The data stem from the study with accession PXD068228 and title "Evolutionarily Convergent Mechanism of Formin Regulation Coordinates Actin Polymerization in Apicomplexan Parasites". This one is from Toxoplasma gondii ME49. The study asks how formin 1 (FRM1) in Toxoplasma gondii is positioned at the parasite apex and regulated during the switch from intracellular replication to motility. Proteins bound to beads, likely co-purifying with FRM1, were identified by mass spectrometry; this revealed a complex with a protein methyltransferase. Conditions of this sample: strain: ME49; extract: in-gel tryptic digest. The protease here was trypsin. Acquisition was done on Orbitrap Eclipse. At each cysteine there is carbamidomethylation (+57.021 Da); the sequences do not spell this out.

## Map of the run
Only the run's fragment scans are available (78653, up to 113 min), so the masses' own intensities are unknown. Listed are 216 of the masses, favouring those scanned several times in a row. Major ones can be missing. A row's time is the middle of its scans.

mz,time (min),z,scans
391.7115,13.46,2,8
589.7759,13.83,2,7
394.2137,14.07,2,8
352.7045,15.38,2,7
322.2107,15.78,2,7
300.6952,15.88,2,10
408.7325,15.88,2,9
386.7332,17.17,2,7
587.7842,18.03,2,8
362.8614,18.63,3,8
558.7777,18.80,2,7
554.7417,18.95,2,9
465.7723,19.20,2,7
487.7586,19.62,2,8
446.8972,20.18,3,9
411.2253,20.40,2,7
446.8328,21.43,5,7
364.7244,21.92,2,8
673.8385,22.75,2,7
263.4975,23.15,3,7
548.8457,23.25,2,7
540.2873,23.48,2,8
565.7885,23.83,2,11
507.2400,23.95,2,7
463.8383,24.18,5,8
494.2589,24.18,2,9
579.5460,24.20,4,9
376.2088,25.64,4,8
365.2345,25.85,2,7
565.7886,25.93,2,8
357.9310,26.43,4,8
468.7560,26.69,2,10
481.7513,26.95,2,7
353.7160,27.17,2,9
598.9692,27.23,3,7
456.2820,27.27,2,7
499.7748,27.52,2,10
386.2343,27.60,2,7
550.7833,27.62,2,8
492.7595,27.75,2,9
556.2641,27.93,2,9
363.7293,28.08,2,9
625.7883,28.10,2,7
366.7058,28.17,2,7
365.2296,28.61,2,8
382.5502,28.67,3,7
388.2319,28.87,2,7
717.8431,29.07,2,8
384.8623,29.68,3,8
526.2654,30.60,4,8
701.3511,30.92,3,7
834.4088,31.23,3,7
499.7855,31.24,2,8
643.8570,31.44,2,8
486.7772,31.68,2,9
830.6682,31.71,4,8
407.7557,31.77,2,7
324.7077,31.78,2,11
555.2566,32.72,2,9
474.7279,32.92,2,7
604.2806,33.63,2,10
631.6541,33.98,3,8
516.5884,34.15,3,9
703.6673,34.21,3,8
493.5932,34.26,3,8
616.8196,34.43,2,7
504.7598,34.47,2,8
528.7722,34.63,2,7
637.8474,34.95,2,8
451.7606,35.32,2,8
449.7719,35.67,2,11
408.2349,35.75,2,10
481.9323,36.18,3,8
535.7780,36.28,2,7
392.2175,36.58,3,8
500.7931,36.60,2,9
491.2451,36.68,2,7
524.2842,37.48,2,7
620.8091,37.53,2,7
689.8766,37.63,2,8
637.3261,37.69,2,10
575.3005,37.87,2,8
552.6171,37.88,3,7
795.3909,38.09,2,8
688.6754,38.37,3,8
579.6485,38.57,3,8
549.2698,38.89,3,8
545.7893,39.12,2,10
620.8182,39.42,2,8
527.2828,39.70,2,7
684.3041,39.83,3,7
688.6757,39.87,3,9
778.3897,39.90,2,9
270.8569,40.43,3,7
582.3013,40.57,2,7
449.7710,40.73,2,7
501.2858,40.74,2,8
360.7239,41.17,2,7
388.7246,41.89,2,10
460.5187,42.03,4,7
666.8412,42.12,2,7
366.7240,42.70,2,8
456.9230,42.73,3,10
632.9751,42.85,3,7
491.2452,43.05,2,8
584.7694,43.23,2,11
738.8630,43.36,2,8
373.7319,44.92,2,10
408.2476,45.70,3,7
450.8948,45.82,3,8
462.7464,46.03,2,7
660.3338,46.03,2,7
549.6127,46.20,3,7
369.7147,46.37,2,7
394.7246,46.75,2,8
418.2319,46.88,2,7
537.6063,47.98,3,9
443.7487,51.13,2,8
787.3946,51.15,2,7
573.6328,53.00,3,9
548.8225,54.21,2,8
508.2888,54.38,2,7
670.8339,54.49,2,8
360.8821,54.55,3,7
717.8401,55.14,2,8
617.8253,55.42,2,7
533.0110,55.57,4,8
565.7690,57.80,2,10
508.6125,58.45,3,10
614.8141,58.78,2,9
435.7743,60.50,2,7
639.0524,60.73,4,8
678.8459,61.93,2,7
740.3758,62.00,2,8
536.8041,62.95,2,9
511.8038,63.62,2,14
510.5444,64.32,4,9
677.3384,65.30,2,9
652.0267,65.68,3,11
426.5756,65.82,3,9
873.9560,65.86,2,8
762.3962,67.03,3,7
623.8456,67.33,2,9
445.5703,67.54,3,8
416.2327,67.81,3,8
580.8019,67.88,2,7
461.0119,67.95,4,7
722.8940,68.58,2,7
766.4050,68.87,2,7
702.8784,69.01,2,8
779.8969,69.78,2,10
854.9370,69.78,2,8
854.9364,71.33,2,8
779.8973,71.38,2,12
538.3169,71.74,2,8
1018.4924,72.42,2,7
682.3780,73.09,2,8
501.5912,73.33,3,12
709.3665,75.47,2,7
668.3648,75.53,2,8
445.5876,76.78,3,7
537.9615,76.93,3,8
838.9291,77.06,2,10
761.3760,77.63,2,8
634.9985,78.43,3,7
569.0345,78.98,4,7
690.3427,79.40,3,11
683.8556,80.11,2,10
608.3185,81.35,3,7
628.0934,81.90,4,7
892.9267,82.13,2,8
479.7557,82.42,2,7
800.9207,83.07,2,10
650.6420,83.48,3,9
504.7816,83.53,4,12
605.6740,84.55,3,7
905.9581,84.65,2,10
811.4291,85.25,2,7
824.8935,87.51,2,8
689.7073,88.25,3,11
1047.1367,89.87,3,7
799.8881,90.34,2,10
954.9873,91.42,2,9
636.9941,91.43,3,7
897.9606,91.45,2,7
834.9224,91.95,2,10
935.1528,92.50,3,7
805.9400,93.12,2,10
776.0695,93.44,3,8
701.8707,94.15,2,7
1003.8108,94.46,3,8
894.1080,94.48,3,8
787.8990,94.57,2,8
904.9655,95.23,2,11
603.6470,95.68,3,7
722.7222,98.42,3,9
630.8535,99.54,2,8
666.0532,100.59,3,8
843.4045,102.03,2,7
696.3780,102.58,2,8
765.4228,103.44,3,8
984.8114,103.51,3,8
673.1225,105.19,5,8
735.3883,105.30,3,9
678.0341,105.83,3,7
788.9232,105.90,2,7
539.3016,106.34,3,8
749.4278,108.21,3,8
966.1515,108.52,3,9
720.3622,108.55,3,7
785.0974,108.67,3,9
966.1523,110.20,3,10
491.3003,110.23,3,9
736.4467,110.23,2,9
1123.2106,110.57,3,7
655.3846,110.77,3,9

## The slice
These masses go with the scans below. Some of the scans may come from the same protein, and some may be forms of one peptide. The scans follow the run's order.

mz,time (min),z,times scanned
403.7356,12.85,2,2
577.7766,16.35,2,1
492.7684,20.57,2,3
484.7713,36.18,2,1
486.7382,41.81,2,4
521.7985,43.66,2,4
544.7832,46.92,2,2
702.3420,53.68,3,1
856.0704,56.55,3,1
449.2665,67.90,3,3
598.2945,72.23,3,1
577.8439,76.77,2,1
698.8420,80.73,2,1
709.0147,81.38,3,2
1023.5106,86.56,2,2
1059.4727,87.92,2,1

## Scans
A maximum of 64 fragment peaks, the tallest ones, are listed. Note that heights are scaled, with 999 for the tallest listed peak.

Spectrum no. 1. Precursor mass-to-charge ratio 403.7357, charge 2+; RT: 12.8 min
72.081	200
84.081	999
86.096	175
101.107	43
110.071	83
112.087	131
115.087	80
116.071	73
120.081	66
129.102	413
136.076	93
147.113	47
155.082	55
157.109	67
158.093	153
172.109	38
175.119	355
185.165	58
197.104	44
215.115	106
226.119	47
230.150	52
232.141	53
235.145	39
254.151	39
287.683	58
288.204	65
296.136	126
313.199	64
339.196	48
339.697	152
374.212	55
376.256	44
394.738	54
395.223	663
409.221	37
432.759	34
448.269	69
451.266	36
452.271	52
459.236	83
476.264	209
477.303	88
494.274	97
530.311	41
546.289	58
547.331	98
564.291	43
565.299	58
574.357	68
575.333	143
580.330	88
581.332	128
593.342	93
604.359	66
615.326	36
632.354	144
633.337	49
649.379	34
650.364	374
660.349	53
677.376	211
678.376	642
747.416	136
Proposed peptides: {"RGVYVGR": 0.99}
Matched peaks:
parent-NH3++	395.223
y6	650.364
y1	175.119
b4	476.264
imm(V)	72.081
y1-NH3	158.093
b6	632.354
b5	575.333
imm(R-NH3)	112.087
y2-NH3	215.115
y4	494.274
y5	593.342
imm(Y)	136.076
b4-NH3	459.236
a4	448.269
y1-H2O	157.109
a6	604.359
b3	313.199
y2	232.141
y6-NH3	633.337
b2-NH3	197.104
b6-NH3	615.326
Another precursor seems to contribute: GTHIVGAPTTKK (3+), giving y1 147.113, b3 296.136, y3 376.256, b4 409.221, y4 477.303, y5 574.357

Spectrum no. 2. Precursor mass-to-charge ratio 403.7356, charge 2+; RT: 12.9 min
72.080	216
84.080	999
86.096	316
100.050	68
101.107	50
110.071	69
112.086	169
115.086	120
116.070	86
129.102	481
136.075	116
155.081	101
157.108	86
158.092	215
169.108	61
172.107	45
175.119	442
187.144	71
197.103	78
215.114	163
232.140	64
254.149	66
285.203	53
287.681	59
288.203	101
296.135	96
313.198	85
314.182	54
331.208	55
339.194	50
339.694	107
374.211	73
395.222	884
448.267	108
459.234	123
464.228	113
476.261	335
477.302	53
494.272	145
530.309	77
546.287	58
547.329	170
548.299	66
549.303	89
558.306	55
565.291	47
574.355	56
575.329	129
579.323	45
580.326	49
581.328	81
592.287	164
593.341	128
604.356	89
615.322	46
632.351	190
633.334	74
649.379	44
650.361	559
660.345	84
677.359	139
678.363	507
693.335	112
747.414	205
The same precursor as scan 1 and at about the same time. Shared peaks include that scan's b4, b5, b6, y1, y2, y4, y5 and y6.
Proposed peptides: {"RGVYVGR": 0.99}
Matched peaks:
parent-NH3++	395.222
y6	650.361
y1	175.119
b4	476.261
imm(V)	72.080
y1-NH3	158.092
b6	632.351
imm(R-NH3)	112.086
y2-NH3	215.114
y4	494.272
b5	575.329
y5	593.341
b4-NH3	459.234
imm(Y)	136.075
a4	448.267
a6	604.356
y1-H2O	157.108
b3	313.198
b2-NH3	197.103
y6-NH3	633.334
y2	232.140
b5-NH3	558.306
y3	331.208
y3-NH3	314.182
a3	285.203
b6-NH3	615.322

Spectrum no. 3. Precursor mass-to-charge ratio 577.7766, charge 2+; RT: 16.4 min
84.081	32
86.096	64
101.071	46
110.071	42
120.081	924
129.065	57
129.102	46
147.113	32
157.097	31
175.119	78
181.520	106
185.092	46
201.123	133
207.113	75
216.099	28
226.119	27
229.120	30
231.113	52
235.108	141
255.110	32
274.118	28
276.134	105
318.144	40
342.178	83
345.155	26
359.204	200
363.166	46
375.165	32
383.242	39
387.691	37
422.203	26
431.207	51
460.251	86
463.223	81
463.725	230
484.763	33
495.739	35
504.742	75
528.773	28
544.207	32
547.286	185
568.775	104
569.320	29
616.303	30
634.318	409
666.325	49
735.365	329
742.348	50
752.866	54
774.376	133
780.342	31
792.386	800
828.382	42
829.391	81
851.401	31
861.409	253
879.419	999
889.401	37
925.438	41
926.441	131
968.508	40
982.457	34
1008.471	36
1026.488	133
Proposed peptides: {"GAFSGTSSTPSR": 0.99}
Matched peaks:
y9	879.419
imm(F)	120.081
y8	792.386
y6	634.318
y7	735.365
y9-H2O	861.409
y3	359.204
y5	547.286
int. FS	235.108
y10	1026.488
y8-H2O	774.376
b3	276.134
parent-H2O++	568.775
y4	460.251
y3-NH3	342.178
y1	175.119
int. FS-CO	207.113
y10-H2O++	504.742
b2	129.065
y9-H2O++	431.207
b4	363.166
int. PS	185.092
a2	101.071
y8-H2O++	387.691
y10-H2O	1008.471
int. PS-CO	157.097
y6-H2O	616.303
b4-H2O	345.155

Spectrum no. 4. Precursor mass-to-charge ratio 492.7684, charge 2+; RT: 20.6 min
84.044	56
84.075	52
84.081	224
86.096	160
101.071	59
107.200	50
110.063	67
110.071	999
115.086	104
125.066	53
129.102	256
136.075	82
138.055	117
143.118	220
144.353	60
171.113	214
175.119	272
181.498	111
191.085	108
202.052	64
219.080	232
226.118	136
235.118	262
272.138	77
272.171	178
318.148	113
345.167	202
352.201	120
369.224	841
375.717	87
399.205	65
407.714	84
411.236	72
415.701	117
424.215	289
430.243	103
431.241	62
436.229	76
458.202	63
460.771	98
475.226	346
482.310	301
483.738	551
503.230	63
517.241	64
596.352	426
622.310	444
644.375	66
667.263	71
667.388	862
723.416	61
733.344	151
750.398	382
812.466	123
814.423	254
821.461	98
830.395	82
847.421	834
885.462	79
Proposed peptides: {"VAM[Oxidation]ANLPPR": 0.99}
Matched peaks:
y6	667.388
y3	369.224
y5	596.352
y4	482.310
y1	175.119
y7	814.423
a2	143.118
b2	171.113
y2	272.171
imm(L/I)	86.096
y3-NH3	352.201
b3	318.148
parent-CH4SO++	460.771
y8-CH4SO	821.461
y7-CH4SO++	375.717
y7++	407.714
y8	885.462
y7-NH3++	399.205
b5	503.230

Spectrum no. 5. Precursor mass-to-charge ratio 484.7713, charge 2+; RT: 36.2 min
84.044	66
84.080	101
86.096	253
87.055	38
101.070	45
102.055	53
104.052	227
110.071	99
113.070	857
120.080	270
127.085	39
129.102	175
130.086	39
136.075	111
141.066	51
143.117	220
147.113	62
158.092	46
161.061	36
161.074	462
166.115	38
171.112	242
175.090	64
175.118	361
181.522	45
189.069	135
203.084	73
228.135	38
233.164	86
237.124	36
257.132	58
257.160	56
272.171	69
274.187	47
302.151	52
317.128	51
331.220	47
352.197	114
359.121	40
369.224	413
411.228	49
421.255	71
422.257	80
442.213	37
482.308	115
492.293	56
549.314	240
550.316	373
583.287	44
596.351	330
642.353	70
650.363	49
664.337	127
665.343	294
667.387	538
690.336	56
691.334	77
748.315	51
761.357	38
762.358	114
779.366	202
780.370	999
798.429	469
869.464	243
Relative to scan 4, this peptide measures about 15.99 Da lighter. The peaks in common include scan 4's b2, y1, y2, y3, y4, y5 and y6. Shifted by that mass: scan 4's b3 to 302.151, y7 to 798.429, y8 to 869.464.
Proposed peptides: {"VAMANLPPR": 0.99}
Matched peaks:
y6	667.387
y7	798.429
y3	369.224
y1	175.118
y5	596.351
imm(L/I)	86.096
y8	869.464
b2	171.112
imm(M)	104.052
a2	143.117
y4	482.308
y3-NH3	352.197
y2	272.171
b3	302.151
int. MAN	317.128
y6-NH3	650.363
y1-NH3	158.092
b6-NH3	583.287
imm(N)	87.055
Another precursor seems to contribute: GMDDGAFVR (2+), giving b2 189.069, y2 274.187, y3 421.255, y4 492.293, y5 549.314, y6 664.337, y7 779.366

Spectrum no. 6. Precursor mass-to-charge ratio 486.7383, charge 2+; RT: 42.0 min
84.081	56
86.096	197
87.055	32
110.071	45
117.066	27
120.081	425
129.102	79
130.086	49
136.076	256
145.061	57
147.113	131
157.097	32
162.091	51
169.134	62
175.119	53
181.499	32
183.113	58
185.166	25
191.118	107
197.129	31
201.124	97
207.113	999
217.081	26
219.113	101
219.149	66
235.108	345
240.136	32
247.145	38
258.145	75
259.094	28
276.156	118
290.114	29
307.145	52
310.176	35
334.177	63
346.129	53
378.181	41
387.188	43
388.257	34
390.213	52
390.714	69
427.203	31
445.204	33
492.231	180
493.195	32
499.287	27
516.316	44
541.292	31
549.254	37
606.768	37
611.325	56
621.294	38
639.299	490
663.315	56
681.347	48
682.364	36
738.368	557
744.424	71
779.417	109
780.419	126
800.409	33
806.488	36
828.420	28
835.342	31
Proposed peptides: {"SFVFSEEK": 0.99}
Matched peaks:
a2	207.113
y6	738.368
y5	639.299
imm(F)	120.081
b2	235.108
y4	492.231
y1	147.113
y2	276.156
y1-H2O	129.102
y2-H2O	258.145
int. FV-CO	219.149
b3	334.177
imm(K-NH3)	84.081
y1-NH3	130.086
y3-H2O	387.188
int. FV	247.145
y5-H2O	621.294
int. FSEE	493.195
int. EE	259.094
int. SE	217.081
Another precursor seems to contribute: FAVSGTDPAALHDR (3+), giving y1 175.119, b2 219.113, y3 427.203, y5 611.325, y6 682.364, y7 779.417

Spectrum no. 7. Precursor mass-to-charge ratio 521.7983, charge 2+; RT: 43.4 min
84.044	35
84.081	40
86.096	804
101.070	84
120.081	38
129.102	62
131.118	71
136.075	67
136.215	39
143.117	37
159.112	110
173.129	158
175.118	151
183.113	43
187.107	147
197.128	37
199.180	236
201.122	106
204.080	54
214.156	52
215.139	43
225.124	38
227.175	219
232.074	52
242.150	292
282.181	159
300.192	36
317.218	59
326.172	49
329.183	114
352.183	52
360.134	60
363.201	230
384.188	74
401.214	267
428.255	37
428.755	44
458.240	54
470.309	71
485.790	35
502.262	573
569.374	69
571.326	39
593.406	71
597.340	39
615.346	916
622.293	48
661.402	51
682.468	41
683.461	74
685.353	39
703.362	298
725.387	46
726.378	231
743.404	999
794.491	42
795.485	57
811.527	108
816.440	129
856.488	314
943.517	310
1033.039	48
Proposed peptides: {"VSIQITPER": 0.99}
Matched peaks:
y6	743.404
y5	615.346
imm(L/I)	86.096
y4	502.262
y7	856.488
y8	943.517
int. IQ	242.150
y3	401.214
y6-NH3	726.378
y6-H2O++	363.201
b3-H2O	282.181
int. SI-CO	173.129
y1	175.118
b2	187.107
int. SIQ	329.183
a2	159.112
int. SI	201.122
imm(Q)	101.070
y3-NH3	384.188
int. IQ-CO	214.156
y6-H2O	725.387
int. SI-H2O	183.113
int. IT	215.139
y5-H2O	597.340
b4	428.255
int. IT-H2O	197.128
b3	300.192
imm(E-H2O)	84.044

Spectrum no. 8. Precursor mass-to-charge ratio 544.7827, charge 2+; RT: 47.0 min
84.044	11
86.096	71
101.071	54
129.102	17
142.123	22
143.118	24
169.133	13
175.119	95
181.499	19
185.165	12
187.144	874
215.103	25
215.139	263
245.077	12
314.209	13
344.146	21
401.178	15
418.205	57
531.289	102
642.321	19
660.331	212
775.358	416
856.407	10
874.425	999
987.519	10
Proposed peptides: {"TIVDEIQDR": 0.99}
Matched peaks:
y7	874.425
a2	187.144
y6	775.358
b2	215.139
y5	660.331
y4	531.289
y1	175.119
imm(L/I)	86.096
y3	418.205
imm(Q)	101.071
int. VD	215.103
int. VDE	344.146
y5-H2O	642.321
y3-NH3	401.178
b3	314.209
int. DE	245.077
imm(E-H2O)	84.044
y8	987.519

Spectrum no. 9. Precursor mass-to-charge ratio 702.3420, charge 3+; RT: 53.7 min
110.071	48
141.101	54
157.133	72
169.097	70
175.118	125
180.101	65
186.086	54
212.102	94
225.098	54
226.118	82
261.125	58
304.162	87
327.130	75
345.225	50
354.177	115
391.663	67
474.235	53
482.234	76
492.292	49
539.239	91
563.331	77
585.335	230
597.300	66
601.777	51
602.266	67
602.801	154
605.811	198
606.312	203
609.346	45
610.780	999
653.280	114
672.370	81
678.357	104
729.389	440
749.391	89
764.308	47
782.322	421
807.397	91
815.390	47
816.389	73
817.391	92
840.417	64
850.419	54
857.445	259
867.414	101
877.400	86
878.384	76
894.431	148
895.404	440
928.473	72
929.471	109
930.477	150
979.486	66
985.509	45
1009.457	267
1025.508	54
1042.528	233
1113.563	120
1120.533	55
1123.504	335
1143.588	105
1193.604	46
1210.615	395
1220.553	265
Proposed peptides: {"HSWGANELPAGQQGSPLAER": 0.99}
Matched peaks:
b8	895.404
y7	729.389
b7	782.322
y12	1210.615
y8	857.445
y10	1042.528
y5	585.335
y12++ 13C	606.312
y12++	605.811
y1	175.118
y11	1113.563
int. PAGQ	354.177
b6	653.280
a8	867.414
b5	539.239
y2	304.162
b8-H2O	877.400
int. PAG	226.118
y6	672.370
int. PAGQQ	482.234
b8-NH3	878.384
int. PA	169.097
b7++	391.663
y12-NH3++	597.300
y8-NH3	840.417
y10-NH3	1025.508
int. AN	186.086
int. PA-CO	141.101
b2	225.098
imm(H)	110.071
b7-H2O	764.308
y9	985.509
Another precursor seems to contribute: AIPNDSEDAFAVR (2+), giving y3 345.225, y4 492.292, y5 563.331, y6 678.357, y7 807.397, y8 894.431, y9 1009.457, y10 1123.504, y11 1220.553

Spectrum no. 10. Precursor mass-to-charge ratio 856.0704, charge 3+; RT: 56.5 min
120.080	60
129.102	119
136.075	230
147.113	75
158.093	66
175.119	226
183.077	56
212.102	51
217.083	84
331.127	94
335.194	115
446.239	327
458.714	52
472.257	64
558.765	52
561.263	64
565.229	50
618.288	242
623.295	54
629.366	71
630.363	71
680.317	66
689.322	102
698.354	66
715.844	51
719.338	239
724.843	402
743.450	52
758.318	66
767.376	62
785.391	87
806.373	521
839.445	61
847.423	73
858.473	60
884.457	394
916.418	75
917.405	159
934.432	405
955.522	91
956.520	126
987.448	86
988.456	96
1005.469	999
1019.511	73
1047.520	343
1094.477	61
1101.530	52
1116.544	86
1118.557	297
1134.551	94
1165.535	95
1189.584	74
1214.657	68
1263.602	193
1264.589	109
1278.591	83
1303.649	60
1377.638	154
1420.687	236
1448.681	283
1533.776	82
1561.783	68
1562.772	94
Proposed peptides: {"SLDRPESVYSENAIAQSTGDAAER": 0.99}
Matched peaks:
y10	1005.469
y8	806.373
y9	934.432
b13++	724.843
b8	884.457
b9	1047.520
y4	446.239
y11	1118.557
b13	1448.681
y6	618.288
y7	719.338
a13	1420.687
imm(Y)	136.075
y1	175.119
b11	1263.602
y9-NH3	917.405
b12	1377.638
b12++	689.322
y10-NH3	988.456
b10	1134.551
int. SEN	331.127
b7	785.391
y10-H2O	987.448
b10-H2O	1116.544
int. ES	217.083
a14	1533.776
y9-H2O	916.418
y12	1189.584
b14	1561.783
b12-H2O++	680.317
b6	698.354
y1-NH3	158.093
y5	561.263
b4	472.257
b7-H2O	767.376
y13	1303.649
b11-H2O++	623.295
y9-H2O++	458.714
y11-NH3	1101.530
b13-H2O++	715.844

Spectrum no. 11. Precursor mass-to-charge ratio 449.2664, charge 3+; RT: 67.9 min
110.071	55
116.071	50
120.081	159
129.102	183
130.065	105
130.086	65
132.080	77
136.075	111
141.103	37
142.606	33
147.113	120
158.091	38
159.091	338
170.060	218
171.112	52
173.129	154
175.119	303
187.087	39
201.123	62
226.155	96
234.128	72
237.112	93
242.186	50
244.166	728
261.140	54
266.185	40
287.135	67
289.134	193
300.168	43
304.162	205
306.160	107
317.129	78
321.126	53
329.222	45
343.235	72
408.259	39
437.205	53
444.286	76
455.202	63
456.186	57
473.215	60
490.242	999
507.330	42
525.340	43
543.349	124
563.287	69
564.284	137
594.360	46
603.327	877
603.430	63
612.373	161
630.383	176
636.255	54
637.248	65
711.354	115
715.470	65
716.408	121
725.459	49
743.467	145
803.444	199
Proposed peptides: {"KLTTVSILWER": 0.99}
Matched peaks:
y3	490.242
y4	603.327
imm(W)	159.091
y1	175.119
y2	304.162
y6	803.444
b6	630.383
b6-H2O	612.373
int. TV-CO	173.129
b7	743.467
b5	543.349
y5	716.408
y3-NH3++	237.112
b4	444.286
b3	343.235
y2-NH3	287.135
a7	715.470
int. TV	201.123
y3-NH3	473.215
b2	242.186
b7-H2O	725.459
b5-H2O	525.340
int. LW	300.168
y1-NH3	158.091

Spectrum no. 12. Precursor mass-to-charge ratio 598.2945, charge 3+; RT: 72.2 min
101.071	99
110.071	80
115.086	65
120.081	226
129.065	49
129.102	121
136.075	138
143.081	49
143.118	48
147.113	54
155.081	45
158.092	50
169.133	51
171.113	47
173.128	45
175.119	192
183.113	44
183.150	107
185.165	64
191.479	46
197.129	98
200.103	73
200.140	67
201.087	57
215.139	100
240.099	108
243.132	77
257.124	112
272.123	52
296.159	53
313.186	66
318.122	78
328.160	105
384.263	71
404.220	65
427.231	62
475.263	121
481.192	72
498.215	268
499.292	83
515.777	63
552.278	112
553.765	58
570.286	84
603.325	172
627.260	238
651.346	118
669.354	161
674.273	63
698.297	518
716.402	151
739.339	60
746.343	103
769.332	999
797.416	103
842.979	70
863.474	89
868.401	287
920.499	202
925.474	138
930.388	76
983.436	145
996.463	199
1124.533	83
Proposed peptides: {"LCDDVAAQGFLQATQR": 0.99}
Matched peaks:
imm(F)	120.081
y8	920.499
y1	175.119
y5	603.325
y6	716.402
y4	475.263
imm(Q)	101.071
y7	863.474
b9	930.388
y3	404.220
b6	674.273
y9-H2O++	515.777
y1-NH3	158.092

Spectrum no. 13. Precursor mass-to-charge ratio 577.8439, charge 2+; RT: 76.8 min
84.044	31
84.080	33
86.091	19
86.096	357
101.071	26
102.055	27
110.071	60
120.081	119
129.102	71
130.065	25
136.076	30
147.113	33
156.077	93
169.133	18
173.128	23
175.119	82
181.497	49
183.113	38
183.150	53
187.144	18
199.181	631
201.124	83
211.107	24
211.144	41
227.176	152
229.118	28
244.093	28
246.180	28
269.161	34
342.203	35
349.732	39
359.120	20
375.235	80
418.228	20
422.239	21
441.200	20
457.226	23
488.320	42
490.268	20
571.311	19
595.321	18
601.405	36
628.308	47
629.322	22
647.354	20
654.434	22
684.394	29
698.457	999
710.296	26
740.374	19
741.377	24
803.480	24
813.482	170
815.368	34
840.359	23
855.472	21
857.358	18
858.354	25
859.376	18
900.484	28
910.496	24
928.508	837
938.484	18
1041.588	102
Proposed peptides: {"LIDDPLITVR": 0.99}
Matched peaks:
y6	698.457
y8	928.508
a2	199.181
imm(L/I)	86.096
y7	813.482
b2	227.176
y9	1041.588
int. TV	201.124
y1	175.119
y3	375.235
int. PL-CO	183.150
y4	488.320
int. PL	211.144
y6++	349.732
int. TV-H2O	183.113
y5	601.405
b3	342.203
int. ID	229.118
y8-H2O	910.496
b4	457.226
int. TV-CO	173.128
int. IDDP	441.200

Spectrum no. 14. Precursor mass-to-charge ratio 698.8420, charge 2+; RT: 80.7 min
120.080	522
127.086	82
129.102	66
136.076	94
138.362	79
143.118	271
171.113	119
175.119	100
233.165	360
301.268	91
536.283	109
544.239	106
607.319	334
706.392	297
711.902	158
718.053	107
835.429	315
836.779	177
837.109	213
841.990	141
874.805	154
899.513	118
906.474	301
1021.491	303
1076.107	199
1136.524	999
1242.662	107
Proposed peptides: {"FLDDAEVAFVDR": 0.99}
Matched peaks:
y10	1136.524
imm(F)	120.080
a2	233.165
y5	607.319
y7	835.429
y9	1021.491
y8	906.474
y6	706.392
int. VA-CO	143.118
int. VA	171.113
y4	536.283
b5-H2O	544.239
y1	175.119

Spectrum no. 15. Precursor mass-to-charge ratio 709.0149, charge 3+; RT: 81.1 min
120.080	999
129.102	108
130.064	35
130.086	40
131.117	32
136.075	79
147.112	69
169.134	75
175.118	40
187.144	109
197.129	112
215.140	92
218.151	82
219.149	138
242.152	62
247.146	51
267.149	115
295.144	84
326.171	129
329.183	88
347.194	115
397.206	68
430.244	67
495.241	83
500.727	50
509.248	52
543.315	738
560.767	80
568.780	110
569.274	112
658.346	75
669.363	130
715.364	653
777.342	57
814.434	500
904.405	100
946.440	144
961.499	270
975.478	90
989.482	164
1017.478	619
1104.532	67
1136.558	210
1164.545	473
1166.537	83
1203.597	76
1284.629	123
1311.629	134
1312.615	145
Proposed peptides: {"LQNDRDFGAFFVGDPVEAK": 0.99}
Matched peaks:
imm(F)	120.080
y5	543.315
y7	715.364
b9	1017.478
y8	814.434
b10	1164.545
y9	961.499
a10	1136.558
a9	989.482
b8	946.440
int. FV-CO	219.149
b11	1311.629
int. PVE	326.171
int. FF-CO	267.149
y3	347.194
int. PV	197.129
y1-H2O	129.102
y3-H2O	329.183
int. FF	295.144
y2	218.151
y6	658.346
int. PV-CO	169.134
y1	147.112
b2	242.152
b9++	509.248
int. FV	247.146
b9-NH3++	500.727
y1-NH3	130.086

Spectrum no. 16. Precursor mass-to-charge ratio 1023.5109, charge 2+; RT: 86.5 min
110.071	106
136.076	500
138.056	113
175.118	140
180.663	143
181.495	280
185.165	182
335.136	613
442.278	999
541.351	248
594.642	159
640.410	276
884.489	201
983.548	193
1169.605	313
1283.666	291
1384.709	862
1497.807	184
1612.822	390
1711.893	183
Proposed peptides: {"NGYVDITNGEVEDVVPLGR": 0.99}
Matched peaks:
y4	442.278
y13	1384.709
b3	335.136
imm(Y)	136.076
y15	1612.822
y11	1169.605
y12	1283.666
y6	640.410
y5	541.351
y8	884.489
y9	983.548
y14	1497.807
y16	1711.893
y1	175.118

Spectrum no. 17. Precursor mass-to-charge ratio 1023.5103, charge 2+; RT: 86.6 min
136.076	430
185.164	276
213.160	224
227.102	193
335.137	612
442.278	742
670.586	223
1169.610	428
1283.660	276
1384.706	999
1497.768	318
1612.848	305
Same precursor as scan 16 and at about the same time. Recurring here: scan 16's b3, y4, y11, y12, y13 and y15.
Proposed peptides: {"NGYVDITNGEVEDVVPLGR": 0.90}
Matched peaks:
y13	1384.706
y4	442.278
b3	335.137
imm(Y)	136.076
y11	1169.610
y14	1497.768
y15	1612.848
y12	1283.660

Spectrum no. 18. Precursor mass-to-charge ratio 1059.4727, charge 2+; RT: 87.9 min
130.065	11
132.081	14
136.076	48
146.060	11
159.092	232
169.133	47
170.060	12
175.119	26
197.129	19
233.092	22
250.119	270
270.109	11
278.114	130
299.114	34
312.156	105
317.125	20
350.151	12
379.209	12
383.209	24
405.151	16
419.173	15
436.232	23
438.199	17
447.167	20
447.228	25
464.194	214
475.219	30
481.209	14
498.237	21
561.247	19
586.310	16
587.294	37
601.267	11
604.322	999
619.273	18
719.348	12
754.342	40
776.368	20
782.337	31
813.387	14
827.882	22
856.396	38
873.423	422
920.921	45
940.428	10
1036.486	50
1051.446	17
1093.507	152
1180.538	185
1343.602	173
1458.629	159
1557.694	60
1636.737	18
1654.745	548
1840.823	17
Proposed peptides: {"NYWPVDYSGYPGDPAGGFR": 0.99}
Matched peaks:
y6	604.322
y16	1654.745
y9	873.423
a2	250.119
imm(W)	159.092
b3	464.194
y12	1180.538
y13	1343.602
y14	1458.629
y11	1093.507
b2	278.114
int. PVD	312.156
y15	1557.694
y10	1036.486
imm(Y)	136.076
int. PV-CO	169.133
y17++	920.921
y9-NH3	856.396
y6-NH3	587.294
int. PVDY	475.219
y1	175.119
int. WPV	383.209
y4	436.232
y16++	827.882
int. WPVD	498.237
y8	776.368
b3-NH3	447.167
b4	561.247
int. PV	197.129
y16-H2O	1636.737
int. PVDYSG	619.273
int. PGDPA	438.199
y17	1840.823
y3	379.209
y7	719.348
int. YW	350.151
int. PGD	270.109

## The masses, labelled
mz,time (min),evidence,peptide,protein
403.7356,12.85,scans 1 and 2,RGVYVGR,Inner membrane complex protein 18 (A0A125YNR8)
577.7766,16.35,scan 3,GAFSGTSSTPSR,Ppg3 (S8FE23)
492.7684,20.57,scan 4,VAM[Oxidation]ANLPPR,Inner membrane complex protein 18 (A0A125YNR8)
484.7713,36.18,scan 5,VAMANLPPR,Inner membrane complex protein 18 (A0A125YNR8)
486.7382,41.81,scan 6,SFVFSEEK,Inner membrane complex protein 18 (A0A125YNR8)
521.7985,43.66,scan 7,VSIQITPER,Inner membrane complex protein 18 (A0A125YNR8)
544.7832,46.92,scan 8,TIVDEIQDR,Inner membrane complex protein 18 (A0A125YNR8)
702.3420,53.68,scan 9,HSWGANELPAGQQGSPLAER,Inner membrane complex protein 18 (A0A125YNR8)
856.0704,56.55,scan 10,SLDRPESVYSENAIAQSTGDAAER,Ppg3 (S8FE23)
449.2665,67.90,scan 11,KLTTVSILWER,Inner membrane complex protein 18 (A0A125YNR8)
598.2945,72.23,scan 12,LCDDVAAQGFLQATQR,Ppg3 (S8FE23)
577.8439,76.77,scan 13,LIDDPLITVR,Ppg3 (S8FE23)
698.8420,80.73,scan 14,FLDDAEVAFVDR,Ppg3 (S8FE23)
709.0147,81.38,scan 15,LQNDRDFGAFFVGDPVEAK,Ppg3 (S8FE23)
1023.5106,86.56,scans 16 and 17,NGYVDITNGEVEDVVPLGR,Inner membrane complex protein 18 (A0A125YNR8)
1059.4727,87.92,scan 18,NYWPVDYSGYPGDPAGGFR,Inner membrane complex protein 18 (A0A125YNR8)

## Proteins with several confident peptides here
- Scans 1, 2, 4, 5, 6, 7, 8, 9, 11, 16, 17 and 18: 9 peptides of Inner membrane complex protein 18 (TGME49_295360, A0A125YNR8). These scans cover residues 10-29, 71-77, 80-98, 100-108, 161-187, 194-202, 207-217 and 240-248 of its 268 residues.
- Scans 3, 10, 12, 13, 14 and 15: 6 peptides of Ppg3 (TGME49_221630, S8FE23). These scans cover residues 1706-1717, 1767-1797, 1818-1841, 1851-1866 and 1887-1896 of its 1940 residues.